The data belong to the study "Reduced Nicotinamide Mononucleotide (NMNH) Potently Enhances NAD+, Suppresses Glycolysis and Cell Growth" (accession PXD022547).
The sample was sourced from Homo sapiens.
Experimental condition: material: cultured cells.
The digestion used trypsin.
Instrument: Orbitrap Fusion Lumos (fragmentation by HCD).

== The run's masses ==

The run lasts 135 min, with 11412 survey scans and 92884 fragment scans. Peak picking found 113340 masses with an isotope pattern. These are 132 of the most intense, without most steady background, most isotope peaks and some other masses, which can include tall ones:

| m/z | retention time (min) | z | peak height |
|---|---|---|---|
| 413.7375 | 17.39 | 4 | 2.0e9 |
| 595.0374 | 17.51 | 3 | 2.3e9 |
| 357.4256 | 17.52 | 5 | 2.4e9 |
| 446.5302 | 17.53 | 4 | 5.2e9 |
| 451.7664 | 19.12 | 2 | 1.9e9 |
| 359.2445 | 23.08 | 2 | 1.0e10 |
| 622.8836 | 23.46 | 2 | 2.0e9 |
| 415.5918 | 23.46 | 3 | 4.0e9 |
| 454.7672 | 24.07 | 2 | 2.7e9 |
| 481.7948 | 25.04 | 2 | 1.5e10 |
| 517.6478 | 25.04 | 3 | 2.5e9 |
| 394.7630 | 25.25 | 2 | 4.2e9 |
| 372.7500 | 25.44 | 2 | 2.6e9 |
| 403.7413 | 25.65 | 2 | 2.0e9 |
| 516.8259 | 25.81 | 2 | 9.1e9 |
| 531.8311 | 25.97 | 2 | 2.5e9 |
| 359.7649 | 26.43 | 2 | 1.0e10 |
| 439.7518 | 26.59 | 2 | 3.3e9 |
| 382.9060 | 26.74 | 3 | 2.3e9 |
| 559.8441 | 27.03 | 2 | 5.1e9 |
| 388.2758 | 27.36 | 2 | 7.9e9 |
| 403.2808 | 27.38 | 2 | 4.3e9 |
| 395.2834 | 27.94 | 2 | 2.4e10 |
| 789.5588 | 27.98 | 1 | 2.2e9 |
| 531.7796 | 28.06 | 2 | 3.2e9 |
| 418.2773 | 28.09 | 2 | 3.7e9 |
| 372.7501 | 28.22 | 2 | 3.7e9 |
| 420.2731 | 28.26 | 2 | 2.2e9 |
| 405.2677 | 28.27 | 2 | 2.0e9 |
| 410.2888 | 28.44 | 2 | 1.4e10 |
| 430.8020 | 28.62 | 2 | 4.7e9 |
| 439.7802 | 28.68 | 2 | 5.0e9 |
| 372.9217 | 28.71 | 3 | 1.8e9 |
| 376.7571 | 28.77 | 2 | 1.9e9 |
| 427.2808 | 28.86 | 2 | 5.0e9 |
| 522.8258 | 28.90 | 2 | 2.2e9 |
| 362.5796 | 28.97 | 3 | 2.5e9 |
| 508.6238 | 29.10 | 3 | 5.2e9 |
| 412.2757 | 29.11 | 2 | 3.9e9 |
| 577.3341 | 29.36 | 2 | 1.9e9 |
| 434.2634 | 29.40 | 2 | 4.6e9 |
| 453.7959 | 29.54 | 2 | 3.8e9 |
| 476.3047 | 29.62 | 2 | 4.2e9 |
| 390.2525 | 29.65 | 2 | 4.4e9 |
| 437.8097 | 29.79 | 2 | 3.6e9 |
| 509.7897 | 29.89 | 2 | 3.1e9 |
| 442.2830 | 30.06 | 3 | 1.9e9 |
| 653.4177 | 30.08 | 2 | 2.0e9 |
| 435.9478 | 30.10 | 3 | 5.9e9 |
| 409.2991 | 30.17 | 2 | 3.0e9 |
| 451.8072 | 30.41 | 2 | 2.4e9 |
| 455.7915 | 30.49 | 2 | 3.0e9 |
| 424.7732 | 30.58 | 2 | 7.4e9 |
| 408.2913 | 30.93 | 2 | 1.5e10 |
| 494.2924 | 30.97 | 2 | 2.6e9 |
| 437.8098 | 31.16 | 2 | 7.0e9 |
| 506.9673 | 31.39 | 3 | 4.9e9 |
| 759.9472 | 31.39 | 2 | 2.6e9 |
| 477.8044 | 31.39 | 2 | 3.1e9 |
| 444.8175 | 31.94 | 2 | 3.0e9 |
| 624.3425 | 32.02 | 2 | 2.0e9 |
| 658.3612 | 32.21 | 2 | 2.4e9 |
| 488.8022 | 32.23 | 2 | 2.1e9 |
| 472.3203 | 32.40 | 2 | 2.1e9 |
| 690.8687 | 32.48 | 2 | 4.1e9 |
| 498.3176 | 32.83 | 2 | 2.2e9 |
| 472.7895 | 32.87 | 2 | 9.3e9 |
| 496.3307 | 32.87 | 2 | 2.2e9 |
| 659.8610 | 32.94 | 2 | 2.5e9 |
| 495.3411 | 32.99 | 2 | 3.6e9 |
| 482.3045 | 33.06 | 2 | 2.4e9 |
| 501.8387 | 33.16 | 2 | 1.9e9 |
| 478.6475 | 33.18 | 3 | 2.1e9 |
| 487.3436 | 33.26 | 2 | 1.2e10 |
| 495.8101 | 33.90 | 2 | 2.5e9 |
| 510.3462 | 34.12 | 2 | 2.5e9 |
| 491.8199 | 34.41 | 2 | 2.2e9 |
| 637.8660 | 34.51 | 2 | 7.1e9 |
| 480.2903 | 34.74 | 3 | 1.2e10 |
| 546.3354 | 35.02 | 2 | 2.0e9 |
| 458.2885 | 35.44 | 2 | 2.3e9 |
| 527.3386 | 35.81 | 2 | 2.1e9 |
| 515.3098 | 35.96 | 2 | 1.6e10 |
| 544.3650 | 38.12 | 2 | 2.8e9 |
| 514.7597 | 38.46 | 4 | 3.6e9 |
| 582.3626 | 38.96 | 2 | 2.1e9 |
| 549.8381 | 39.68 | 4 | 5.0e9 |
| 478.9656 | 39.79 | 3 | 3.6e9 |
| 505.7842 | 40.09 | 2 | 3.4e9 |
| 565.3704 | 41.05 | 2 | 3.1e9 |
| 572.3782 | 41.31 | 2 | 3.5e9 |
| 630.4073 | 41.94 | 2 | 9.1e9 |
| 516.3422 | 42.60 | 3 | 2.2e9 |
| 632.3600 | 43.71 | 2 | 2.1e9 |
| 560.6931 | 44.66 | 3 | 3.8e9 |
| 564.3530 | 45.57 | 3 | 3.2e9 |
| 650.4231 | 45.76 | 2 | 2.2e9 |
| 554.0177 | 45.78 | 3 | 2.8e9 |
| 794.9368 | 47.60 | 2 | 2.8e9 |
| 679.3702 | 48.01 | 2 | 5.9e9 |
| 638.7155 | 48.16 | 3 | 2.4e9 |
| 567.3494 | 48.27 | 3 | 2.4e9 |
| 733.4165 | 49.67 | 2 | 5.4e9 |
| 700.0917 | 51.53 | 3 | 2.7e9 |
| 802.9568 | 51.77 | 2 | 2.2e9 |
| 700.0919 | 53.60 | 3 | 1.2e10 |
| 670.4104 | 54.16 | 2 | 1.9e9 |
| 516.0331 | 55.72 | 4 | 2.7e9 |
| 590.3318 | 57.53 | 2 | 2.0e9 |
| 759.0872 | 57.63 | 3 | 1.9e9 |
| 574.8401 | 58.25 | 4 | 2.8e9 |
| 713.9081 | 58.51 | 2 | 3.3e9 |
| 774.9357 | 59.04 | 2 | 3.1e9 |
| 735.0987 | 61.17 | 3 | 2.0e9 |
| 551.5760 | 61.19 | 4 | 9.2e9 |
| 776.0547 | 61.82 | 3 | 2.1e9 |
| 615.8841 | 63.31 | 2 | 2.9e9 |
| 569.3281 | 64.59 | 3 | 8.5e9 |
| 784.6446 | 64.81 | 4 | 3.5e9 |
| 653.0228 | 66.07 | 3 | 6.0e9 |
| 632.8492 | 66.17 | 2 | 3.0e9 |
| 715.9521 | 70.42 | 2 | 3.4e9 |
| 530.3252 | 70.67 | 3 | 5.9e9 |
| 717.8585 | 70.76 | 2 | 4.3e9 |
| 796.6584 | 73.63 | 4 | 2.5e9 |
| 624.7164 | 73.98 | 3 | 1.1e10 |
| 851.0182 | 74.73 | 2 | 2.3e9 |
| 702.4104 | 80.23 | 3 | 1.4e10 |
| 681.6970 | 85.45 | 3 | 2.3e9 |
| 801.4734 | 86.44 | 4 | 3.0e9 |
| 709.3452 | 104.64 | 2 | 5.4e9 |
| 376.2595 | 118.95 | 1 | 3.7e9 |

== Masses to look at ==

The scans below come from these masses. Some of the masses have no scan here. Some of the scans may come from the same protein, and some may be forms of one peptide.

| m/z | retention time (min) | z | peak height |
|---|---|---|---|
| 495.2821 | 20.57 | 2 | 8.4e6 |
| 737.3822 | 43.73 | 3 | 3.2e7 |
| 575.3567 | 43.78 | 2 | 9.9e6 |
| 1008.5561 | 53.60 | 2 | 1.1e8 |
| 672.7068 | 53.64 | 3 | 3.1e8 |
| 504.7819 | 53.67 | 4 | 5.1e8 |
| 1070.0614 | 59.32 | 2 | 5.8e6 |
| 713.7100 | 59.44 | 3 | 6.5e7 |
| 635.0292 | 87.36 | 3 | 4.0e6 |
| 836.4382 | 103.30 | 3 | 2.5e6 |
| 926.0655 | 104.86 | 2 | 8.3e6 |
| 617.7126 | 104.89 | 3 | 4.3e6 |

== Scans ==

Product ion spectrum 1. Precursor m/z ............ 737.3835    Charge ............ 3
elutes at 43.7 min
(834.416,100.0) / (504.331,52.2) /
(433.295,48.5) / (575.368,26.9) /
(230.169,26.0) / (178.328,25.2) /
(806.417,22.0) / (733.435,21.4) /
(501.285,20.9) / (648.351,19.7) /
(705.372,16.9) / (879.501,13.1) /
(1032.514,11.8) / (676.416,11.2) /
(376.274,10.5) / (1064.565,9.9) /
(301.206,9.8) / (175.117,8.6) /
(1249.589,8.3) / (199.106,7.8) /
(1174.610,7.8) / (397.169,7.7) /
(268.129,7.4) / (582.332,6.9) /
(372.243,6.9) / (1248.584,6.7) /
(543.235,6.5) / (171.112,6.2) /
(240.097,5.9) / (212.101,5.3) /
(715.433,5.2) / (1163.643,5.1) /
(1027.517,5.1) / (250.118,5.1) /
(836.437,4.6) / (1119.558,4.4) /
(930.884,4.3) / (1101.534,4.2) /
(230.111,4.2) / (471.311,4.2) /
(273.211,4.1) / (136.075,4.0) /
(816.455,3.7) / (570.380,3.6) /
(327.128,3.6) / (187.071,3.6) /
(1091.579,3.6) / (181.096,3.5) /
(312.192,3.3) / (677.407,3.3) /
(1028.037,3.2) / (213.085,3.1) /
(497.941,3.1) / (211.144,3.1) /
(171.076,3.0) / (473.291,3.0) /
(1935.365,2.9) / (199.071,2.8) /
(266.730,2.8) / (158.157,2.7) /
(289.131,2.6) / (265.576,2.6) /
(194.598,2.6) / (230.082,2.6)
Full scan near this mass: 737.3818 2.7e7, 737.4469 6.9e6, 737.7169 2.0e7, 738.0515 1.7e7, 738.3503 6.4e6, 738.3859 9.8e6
Peak labels:
| m/z | ion |
|---|---|
| 376.274 | y1 +K(+229.16) |
| 433.295 | y2 +G |
| 504.331 | y3 +A |
| 575.368 | y4 +A |
| 676.416 | y5 +T |
| 733.435 | y6 +G |
| 1091.579 | y9 +EQT |
| 301.206 | b1 +(+229.16)-A |
| 372.243 | b2 +A |
| 501.285 | b3 +E |
| 648.351 | b4 +F |
| 705.372 | b5 +G |
| 834.416 | b6 +E |
| 1032.514 | b8 +PT |
| 1248.584 | b10 +SE |
| 1101.534 | b9-H2O |
| 273.211 | a1 |
| 473.291 | a3 |
| 806.417 | a6 |
| 171.112 | int PT-CO |
| 181.096 | int PT-H2O |
| 187.071 | int GE |
| 199.106 | int PT |
| 212.101 | int QT-H2O |
| 230.111 | int QT |
| 543.235 | int PTSEQ |
| 230.169 | intact tag |
| 1249.589 | b10 iso1 |
Leading candidate: (+229.16)-AAEFGEPTSEQTGTAAGK(+229.16) (confidence 99%)

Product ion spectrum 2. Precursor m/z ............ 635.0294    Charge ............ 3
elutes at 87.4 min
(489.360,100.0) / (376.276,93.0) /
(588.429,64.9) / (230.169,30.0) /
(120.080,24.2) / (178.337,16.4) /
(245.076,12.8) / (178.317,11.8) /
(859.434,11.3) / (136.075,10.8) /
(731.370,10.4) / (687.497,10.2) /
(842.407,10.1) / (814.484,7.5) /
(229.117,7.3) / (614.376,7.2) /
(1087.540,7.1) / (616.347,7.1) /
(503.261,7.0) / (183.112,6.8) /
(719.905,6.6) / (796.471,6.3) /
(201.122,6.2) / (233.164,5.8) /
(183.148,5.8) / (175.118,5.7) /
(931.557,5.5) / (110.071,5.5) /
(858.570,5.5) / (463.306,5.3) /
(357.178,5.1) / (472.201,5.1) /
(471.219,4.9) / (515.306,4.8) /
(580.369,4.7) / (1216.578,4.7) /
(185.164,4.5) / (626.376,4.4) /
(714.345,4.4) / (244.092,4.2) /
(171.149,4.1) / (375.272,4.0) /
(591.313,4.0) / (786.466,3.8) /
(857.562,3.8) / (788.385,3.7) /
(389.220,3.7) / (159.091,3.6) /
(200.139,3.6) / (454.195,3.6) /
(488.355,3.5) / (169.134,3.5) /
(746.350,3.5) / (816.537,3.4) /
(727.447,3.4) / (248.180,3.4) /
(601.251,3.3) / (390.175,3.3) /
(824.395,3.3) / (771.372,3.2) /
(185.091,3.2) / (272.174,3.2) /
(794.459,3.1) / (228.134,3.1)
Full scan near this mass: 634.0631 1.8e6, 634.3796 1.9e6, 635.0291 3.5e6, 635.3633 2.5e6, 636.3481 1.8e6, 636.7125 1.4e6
Peak labels:
| m/z | ion |
|---|---|
| 376.276 | y1 +K(+229.16) |
| 489.360 | y2 +L |
| 588.429 | y3 +V |
| 687.497 | y4 +V |
| 816.537 | y5 +E |
| 931.557 | y6 +D |
| 389.220 | b3 +IFQ |
| 503.261 | b4 +N |
| 616.347 | b5 +L |
| 731.370 | b6 +D |
| 788.385 | b7 +G |
| 859.434 | b8 +A |
| 1087.540 | b10 +LD |
| 1216.578 | b11 +E |
| 714.345 | b6-NH3 |
| 771.372 | b7-NH3 |
| 842.407 | b8-NH3 |
| 233.164 | a2 |
| 200.139 | int NL-CO |
| 201.122 | int LD-CO |
| 228.134 | int NL |
| 229.117 | int LD |
| 244.092 | int DGA |
| 245.076 | int DE |
| 357.178 | int LDGA |
| 390.175 | int FQN |
| 471.219 | int QNLD |
| 120.080 | imm(F) |
| 230.169 | intact tag |
Leading candidate: IFQNLDGALDEVVLK(+229.16) (confidence 99%)

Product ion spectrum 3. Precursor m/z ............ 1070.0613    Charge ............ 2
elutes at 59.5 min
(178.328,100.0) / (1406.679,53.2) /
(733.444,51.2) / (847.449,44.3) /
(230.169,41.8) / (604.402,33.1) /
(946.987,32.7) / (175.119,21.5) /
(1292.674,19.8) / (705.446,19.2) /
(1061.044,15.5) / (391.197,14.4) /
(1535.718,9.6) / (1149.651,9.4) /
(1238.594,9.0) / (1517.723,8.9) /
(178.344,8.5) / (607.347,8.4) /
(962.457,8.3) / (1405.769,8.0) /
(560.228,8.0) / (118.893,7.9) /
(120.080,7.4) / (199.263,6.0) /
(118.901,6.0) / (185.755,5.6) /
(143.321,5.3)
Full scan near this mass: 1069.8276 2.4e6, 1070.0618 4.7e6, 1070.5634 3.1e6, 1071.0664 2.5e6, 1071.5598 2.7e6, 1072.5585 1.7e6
Peak labels:
| m/z | ion |
|---|---|
| 175.119 | y1 +R |
| 391.197 | y3 +SE |
| 847.449 | y7 |
| 1238.594 | y10 +FED |
| 1406.679 | y12 +PA |
| 1535.718 | y13 +E |
| 946.987 | y14(2+) +K(+229.16) |
| 604.402 | b3 +FVK(+229.16) |
| 733.444 | b4 +E |
| 1292.674 | b9 |
| 1405.769 | b10 +I |
| 1517.723 | y13-H2O |
| 705.446 | a4 |
| 1061.044 | prec-H2O(2+) |
| 120.080 | imm(F) |
| 230.169 | intact tag |
Leading candidate: FVK(+229.16)EPAFEDITLESER (confidence 99%)

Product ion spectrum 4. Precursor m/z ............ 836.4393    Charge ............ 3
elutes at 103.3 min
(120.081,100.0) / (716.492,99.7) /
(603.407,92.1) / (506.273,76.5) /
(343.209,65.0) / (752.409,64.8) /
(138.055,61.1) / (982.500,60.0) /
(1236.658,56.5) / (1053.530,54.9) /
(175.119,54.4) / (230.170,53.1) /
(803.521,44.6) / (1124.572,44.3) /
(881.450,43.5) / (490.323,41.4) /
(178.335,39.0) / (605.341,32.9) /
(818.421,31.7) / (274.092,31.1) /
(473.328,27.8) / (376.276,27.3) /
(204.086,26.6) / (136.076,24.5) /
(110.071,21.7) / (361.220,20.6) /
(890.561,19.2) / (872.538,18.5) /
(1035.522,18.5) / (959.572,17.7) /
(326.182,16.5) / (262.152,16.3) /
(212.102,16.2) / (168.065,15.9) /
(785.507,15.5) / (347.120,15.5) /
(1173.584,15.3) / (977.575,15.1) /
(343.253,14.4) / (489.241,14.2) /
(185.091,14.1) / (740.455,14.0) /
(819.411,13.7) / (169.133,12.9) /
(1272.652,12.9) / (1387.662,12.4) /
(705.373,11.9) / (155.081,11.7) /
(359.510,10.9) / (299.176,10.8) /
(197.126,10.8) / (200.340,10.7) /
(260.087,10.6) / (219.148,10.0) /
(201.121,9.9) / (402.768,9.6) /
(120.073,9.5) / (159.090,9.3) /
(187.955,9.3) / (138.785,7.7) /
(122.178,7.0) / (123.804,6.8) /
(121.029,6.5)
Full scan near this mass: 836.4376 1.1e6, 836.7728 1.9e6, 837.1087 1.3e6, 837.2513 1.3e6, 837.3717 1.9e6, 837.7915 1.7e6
Peak labels:
| m/z | ion |
|---|---|
| 175.119 | y1 +R |
| 343.209 | y3 +PA |
| 506.273 | y4 +Y |
| 605.341 | y5 +V |
| 752.409 | y6 +F |
| 881.450 | y7 +E |
| 982.500 | y8 +T |
| 1053.530 | y9 +A |
| 1124.572 | y10 +A |
| 343.253 | b1 +(+229.16)-L |
| 490.323 | b2 +F |
| 603.407 | b3 +I |
| 716.492 | b4 +L |
| 803.521 | b5 +S |
| 890.561 | b6 +S |
| 1236.658 | b10 |
| 326.182 | y3-NH3 |
| 489.241 | y4-NH3 |
| 1035.522 | y9-H2O |
| 785.507 | b5-H2O |
| 872.538 | b6-H2O |
| 959.572 | b7-H2O |
| 201.121 | int LS |
| 260.087 | int SGD |
| 347.120 | int SSGD |
| 120.081 | imm(F) |
| 136.076 | imm(Y) |
| 230.170 | intact tag |
Leading candidate: (+229.16)-LFILSSSSGDFAATEFVYPAR (confidence 99%)

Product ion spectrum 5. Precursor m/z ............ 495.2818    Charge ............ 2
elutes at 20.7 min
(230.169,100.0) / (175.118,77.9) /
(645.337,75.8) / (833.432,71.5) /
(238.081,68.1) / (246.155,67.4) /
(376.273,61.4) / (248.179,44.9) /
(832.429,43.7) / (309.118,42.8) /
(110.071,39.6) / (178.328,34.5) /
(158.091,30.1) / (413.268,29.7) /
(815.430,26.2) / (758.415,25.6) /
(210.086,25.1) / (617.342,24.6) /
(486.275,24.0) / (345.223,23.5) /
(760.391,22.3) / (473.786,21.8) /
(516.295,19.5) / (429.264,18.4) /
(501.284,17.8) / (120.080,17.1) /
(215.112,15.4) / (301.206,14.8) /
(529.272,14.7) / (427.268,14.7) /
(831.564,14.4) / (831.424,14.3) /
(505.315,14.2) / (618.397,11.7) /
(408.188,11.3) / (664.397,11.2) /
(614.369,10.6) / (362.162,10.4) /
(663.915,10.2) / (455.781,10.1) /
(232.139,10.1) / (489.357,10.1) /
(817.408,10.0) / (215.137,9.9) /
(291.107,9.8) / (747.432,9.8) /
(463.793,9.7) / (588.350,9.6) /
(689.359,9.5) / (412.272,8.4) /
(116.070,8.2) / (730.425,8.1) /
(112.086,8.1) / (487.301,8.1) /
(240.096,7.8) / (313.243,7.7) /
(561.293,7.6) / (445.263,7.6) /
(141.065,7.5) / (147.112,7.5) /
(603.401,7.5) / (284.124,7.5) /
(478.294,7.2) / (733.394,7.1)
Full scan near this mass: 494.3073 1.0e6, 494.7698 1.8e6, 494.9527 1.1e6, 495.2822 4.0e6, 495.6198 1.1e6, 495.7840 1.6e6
Peak labels:
| m/z | ion |
|---|---|
| 175.118 | y1 +R |
| 232.139 | y2 +G |
| 345.223 | y3 +L |
| 561.293 | y5 +SE |
| 689.359 | y6 +Q |
| 301.206 | b1 +(+229.16)-A |
| 429.264 | b2 +Q |
| 516.295 | b3 +S |
| 645.337 | b4 +E |
| 758.415 | b5 +L |
| 158.091 | y1-NH3 |
| 215.112 | y2-NH3 |
| 617.342 | a4 |
| 730.425 | a5 |
| 486.275 | prec-H2O(2+) |
| 112.086 | imm(R-NH3) |
| 230.169 | intact tag |
Leading candidate: (+229.16)-AQSELGR (confidence 98%)

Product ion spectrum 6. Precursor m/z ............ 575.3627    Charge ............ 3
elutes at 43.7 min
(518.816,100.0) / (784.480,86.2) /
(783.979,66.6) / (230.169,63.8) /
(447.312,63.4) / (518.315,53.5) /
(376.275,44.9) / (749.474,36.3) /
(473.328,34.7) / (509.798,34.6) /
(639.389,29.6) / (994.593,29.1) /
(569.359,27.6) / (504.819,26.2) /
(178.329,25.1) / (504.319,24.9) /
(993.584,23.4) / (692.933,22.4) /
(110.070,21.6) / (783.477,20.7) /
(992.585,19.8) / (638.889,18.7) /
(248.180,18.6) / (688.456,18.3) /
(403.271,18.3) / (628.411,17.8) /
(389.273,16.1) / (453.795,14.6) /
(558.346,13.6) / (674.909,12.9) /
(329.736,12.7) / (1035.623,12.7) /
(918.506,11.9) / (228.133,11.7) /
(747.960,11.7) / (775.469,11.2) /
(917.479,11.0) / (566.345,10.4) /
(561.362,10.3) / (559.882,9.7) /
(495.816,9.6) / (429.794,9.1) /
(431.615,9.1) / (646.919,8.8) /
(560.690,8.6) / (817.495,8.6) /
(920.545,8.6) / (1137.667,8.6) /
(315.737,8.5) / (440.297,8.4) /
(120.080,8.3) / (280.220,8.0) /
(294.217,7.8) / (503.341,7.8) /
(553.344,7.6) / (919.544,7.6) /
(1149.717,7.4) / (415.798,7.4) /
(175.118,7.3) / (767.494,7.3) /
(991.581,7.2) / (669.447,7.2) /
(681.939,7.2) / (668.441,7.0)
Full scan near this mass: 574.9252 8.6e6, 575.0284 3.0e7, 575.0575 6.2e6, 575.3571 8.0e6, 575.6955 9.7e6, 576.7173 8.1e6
Peak labels: nothing assigned
Leading candidate: no reliable match

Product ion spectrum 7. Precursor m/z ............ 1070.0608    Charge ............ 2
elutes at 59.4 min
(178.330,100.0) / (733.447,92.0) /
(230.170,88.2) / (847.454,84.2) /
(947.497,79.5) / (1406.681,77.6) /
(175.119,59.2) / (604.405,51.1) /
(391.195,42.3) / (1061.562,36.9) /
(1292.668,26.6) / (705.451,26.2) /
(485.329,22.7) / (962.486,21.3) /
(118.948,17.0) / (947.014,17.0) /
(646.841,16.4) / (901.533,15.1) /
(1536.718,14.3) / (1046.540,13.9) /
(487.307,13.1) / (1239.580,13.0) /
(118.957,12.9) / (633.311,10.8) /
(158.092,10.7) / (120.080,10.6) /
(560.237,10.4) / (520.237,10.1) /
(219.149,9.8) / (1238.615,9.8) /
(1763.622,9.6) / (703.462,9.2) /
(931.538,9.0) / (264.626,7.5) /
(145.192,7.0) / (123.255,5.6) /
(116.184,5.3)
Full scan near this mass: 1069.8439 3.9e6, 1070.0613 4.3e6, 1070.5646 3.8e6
Same precursor as scan 3 and at about the same time. Shared peaks include scan 3's b3, b4, b9, y1, y3, y7 and y12.
Peak labels:
| m/z | ion |
|---|---|
| 175.119 | y1 +R |
| 391.195 | y3 +SE |
| 520.237 | y4 +E |
| 633.311 | y5 +L |
| 847.454 | y7 +IT |
| 962.486 | y8 +D |
| 1406.681 | y12 |
| 604.405 | b3 +FVK(+229.16) |
| 733.447 | b4 +E |
| 901.533 | b6 +PA |
| 1292.668 | b9 +FED |
| 646.841 | b9(2+) |
| 158.092 | y1-NH3 |
| 219.149 | a2 |
| 705.451 | a4 |
| 1061.562 | prec-NH3(2+) |
| 487.307 | int K(+229.16)E |
| 560.237 | int PAFED |
| 120.080 | imm(F) |
| 230.170 | intact tag |
Leading candidate: FVK(+229.16)EPAFEDITLESER (confidence 99%)

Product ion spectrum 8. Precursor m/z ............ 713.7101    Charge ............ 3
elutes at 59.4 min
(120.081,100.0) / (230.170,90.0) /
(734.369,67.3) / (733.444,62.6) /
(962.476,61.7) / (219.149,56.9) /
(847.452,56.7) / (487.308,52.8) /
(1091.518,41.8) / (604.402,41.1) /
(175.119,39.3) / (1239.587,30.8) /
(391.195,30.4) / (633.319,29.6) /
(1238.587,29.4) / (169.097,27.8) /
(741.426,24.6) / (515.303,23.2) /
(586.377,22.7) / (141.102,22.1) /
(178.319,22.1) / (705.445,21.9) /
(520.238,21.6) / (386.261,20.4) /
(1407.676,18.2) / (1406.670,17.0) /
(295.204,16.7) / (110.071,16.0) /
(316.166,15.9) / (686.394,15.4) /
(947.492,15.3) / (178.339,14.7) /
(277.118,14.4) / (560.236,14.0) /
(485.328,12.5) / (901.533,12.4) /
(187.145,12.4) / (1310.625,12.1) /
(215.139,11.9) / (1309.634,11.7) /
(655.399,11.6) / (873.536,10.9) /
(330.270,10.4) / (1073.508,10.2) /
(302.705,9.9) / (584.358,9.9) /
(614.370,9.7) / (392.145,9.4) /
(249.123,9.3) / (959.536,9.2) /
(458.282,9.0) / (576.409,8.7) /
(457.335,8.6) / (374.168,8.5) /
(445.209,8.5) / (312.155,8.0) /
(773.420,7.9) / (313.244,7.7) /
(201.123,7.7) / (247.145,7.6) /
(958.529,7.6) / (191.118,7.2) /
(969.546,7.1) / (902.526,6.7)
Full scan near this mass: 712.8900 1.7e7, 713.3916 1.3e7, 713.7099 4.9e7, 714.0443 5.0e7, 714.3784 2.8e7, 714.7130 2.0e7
Same neutral mass as scan 3, at another charge and at about the same time. Recurring here: that scan's b3, b4, y1, y3, y7, y10 and y12.
Peak labels:
| m/z | ion |
|---|---|
| 175.119 | y1 +R |
| 391.195 | y3 +SE |
| 520.238 | y4 +E |
| 633.319 | y5 +L |
| 734.369 | y6 +T |
| 847.452 | y7 +I |
| 962.476 | y8 +D |
| 1091.518 | y9 +E |
| 1238.587 | y10 +F |
| 1309.634 | y11 +A |
| 1406.670 | y12 +P |
| 247.145 | b2 +FV |
| 604.402 | b3 +K(+229.16) |
| 302.705 | b3(2+) |
| 733.444 | b4 +E |
| 901.533 | b6 +PA |
| 374.168 | y3-NH3 |
| 1073.508 | y9-H2O |
| 219.149 | a2 |
| 576.409 | a3 |
| 705.445 | a4 |
| 873.536 | a6 |
| 141.102 | int PA-CO |
| 169.097 | int PA |
| 187.145 | int IT-CO |
| 215.139 | int IT |
| 249.123 | int FE-CO |
| 277.118 | int FE |
| 316.166 | int PAF |
| 392.145 | int FED |
| 445.209 | int EPAF |
| 457.335 | int VK(+229.16) |
| 487.308 | int K(+229.16)E |
| 560.236 | int PAFED |
| 584.358 | int K(+229.16)EP |
| 586.377 | int VK(+229.16)E |
| 655.399 | int K(+229.16)EPA |
| 120.081 | imm(F) |
| 230.170 | intact tag |
| 1239.587 | y10 iso1 |
| 1310.625 | y11 iso1 |
| 1407.676 | y12 iso1 |
Leading candidate: FVK(+229.16)EPAFEDITLESER (confidence 99%)

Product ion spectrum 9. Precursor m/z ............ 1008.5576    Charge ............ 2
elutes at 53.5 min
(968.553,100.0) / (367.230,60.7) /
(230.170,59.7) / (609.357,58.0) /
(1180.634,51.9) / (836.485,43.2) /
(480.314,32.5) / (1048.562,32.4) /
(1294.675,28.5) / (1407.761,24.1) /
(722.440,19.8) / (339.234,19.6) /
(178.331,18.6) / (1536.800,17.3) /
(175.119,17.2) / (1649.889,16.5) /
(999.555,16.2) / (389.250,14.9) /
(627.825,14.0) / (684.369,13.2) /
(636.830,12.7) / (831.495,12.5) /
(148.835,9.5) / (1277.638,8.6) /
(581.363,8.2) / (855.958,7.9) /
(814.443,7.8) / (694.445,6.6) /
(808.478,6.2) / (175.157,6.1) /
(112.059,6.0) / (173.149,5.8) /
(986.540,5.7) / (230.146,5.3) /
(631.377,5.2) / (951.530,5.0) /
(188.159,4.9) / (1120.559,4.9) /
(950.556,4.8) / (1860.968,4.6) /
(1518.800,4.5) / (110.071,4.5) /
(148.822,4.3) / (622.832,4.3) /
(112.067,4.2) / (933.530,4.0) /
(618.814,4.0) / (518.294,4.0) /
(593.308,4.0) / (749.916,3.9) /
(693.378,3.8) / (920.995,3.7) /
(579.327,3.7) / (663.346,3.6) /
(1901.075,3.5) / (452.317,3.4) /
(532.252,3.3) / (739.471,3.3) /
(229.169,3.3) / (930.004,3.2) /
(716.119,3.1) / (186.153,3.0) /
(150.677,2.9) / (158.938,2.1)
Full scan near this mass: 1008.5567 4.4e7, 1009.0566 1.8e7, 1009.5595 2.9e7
Peak labels:
| m/z | ion |
|---|---|
| 175.119 | y1 +R |
| 389.250 | y3 +TL |
| 518.294 | y4 +E |
| 631.377 | y5 +I |
| 831.495 | y7 +SI |
| 968.553 | y8 +H |
| 1180.634 | y10 +PD |
| 1294.675 | y11 +N |
| 1407.761 | y12 +I |
| 1536.800 | y13 +E |
| 1649.889 | y14 +L |
| 367.230 | b1 +(+229.16)-H |
| 480.314 | b2 +L |
| 609.357 | b3 +E |
| 722.440 | b4 +I |
| 836.485 | b5 +N |
| 933.530 | b6 +P |
| 1048.562 | b7 +D |
| 636.830 | b9(2+) +HS |
| 693.378 | b10(2+) +I |
| 749.916 | b11(2+) +I |
| 814.443 | b12(2+) +E |
| 951.530 | y8-NH3 |
| 1277.638 | y11-NH3 |
| 1518.800 | y13-H2O |
| 627.825 | b9-H2O(2+) |
| 684.369 | b10-H2O(2+) |
| 855.958 | b13-H2O(2+) |
| 339.234 | a1 |
| 452.317 | a2 |
| 581.363 | a3 |
| 694.445 | a4 |
| 999.555 | prec-H2O(2+) |
| 663.346 | int PDHSII |
| 110.071 | imm(H) |
| 230.170 | intact tag |
Leading candidate: (+229.16)-HLEINPDHSIIETLR (confidence 99%)

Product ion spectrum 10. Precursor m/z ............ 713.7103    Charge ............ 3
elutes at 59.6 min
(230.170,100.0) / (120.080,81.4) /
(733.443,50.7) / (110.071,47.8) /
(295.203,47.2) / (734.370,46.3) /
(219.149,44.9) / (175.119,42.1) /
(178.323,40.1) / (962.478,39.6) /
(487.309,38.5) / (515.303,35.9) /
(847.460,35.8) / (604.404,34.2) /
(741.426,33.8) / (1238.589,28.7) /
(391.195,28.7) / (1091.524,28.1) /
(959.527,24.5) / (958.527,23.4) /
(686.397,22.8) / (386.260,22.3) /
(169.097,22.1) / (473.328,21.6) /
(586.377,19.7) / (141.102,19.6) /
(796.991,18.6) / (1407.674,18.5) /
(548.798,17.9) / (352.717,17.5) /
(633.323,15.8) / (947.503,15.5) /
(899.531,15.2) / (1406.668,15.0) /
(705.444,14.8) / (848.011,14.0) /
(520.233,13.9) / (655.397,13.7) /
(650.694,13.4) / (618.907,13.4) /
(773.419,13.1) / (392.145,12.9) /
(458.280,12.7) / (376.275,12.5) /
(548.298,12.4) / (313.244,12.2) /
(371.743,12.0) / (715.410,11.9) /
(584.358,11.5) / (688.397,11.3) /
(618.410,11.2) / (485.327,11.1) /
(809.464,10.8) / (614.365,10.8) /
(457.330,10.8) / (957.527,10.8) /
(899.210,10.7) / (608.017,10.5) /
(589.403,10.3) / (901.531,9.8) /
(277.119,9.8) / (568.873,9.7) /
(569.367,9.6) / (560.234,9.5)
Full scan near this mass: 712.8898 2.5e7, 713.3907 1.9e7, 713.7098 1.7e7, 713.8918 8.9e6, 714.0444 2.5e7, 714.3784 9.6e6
Same precursor as scan 8 and at about the same time. The peaks in common include scan 8's y4, y5, y6, y7, y8, y9, y10 and y12.
Peak labels:
| m/z | ion |
|---|---|
| 175.119 | y1 +R |
| 391.195 | y3 +SE |
| 520.233 | y4 +E |
| 633.323 | y5 +L |
| 734.370 | y6 +T |
| 847.460 | y7 +I |
| 962.478 | y8 +D |
| 1091.524 | y9 +E |
| 1238.589 | y10 +F |
| 1406.668 | y12 +PA |
| 604.404 | b3 +FVK(+229.16) |
| 733.443 | b4 +E |
| 901.531 | b6 +PA |
| 219.149 | a2 |
| 705.444 | a4 |
| 392.145 | int FED |
| 560.234 | int PAFED |
| 584.358 | int K(+229.16)EP |
| 586.377 | int VK(+229.16)E |
| 655.397 | int K(+229.16)EPA |
| 120.080 | imm(F) |
| 230.170 | intact tag |
| 1407.674 | y12 iso1 |
Leading candidate: FVK(+229.16)EPAFEDITLESER (confidence 99%)

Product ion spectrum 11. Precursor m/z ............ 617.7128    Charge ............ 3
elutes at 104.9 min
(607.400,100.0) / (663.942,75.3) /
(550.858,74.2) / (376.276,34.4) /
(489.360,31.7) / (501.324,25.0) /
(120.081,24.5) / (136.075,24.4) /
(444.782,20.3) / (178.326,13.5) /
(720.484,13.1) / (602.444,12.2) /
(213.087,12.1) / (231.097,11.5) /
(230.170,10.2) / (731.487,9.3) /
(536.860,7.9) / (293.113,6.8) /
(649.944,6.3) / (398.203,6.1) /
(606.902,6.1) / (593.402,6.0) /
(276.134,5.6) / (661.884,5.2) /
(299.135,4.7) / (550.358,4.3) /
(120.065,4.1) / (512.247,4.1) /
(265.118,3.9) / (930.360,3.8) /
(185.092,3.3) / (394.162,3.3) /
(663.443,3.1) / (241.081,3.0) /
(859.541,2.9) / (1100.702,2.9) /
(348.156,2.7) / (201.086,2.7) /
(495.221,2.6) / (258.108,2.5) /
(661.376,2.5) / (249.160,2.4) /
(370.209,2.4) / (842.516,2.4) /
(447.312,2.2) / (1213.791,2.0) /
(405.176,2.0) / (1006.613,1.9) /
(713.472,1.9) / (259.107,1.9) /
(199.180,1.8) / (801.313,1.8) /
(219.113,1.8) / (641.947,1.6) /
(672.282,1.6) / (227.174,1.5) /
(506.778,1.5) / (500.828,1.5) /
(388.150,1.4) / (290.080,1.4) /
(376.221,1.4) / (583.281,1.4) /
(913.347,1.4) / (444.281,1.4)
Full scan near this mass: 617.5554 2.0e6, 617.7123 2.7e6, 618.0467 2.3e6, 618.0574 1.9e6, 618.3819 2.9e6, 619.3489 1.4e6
Peak labels:
| m/z | ion |
|---|---|
| 120.065 | y1 +T |
| 444.782 | b4(2+) |
| 501.324 | b5(2+) +L |
| 1100.702 | b6 +V |
| 550.858 | b6(2+) |
| 1213.791 | b7 +I |
| 607.400 | b7(2+) |
| 663.942 | b8(2+) +L |
| 720.484 | b9(2+) +L |
| 231.097 | y2-H2O |
| 394.162 | y3-H2O |
| 199.180 | int IL-CO |
| 227.174 | int IL |
| 265.118 | int YE-CO |
| 293.113 | int YE |
| 136.075 | imm(Y) |
| 230.170 | intact tag |
Leading candidate: (+229.16)-SVK(+229.16)DLVILLYET (confidence 99%)

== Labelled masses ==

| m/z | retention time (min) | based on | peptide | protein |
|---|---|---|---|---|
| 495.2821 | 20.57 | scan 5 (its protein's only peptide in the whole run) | (+229.16)-AQSELGR | FBRSL1 (rests on one peptide) |
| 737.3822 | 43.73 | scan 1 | (+229.16)-AAEFGEPTSEQTGTAAGK(+229.16) | SVIL |
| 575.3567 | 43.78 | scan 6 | unknown | - |
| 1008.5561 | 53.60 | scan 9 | (+229.16)-HLEINPDHSIIETLR | HSP90AA1 |
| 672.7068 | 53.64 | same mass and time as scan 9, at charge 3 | (+229.16)-HLEINPDHSIIETLR | HSP90AA1 |
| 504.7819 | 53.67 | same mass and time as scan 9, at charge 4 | (+229.16)-HLEINPDHSIIETLR | HSP90AA1 |
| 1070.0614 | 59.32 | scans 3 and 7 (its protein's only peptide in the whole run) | FVK(+229.16)EPAFEDITLESER | PRPF40A (rests on one peptide) |
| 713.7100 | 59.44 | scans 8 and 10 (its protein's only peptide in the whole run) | FVK(+229.16)EPAFEDITLESER | PRPF40A (rests on one peptide) |
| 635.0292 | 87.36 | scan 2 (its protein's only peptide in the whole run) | IFQNLDGALDEVVLK(+229.16) | PLOD1 (rests on one peptide) |
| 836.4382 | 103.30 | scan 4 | (+229.16)-LFILSSSSGDFAATEFVYPAR | SVIL |
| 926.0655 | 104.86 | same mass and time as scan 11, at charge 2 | (+229.16)-SVK(+229.16)DLVILLYET | HSP90AA1 (or a close relative) |
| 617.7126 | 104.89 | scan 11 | (+229.16)-SVK(+229.16)DLVILLYET | HSP90AA1 (or a close relative) |

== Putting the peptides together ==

- Scans 1 and 4: 2 peptides of Supervillin (SVIL, O95425). These scans cover residues 1055-1072 and 2003-2023 of its 2214 residues.
- Scans 9 and 11: 2 peptides of Heat shock protein HSP 90-alpha (HSP90AA1, P07900). These scans cover residues 633-647 and 658-669 of its 732 residues. 1 of the peptides could also come from a close relative.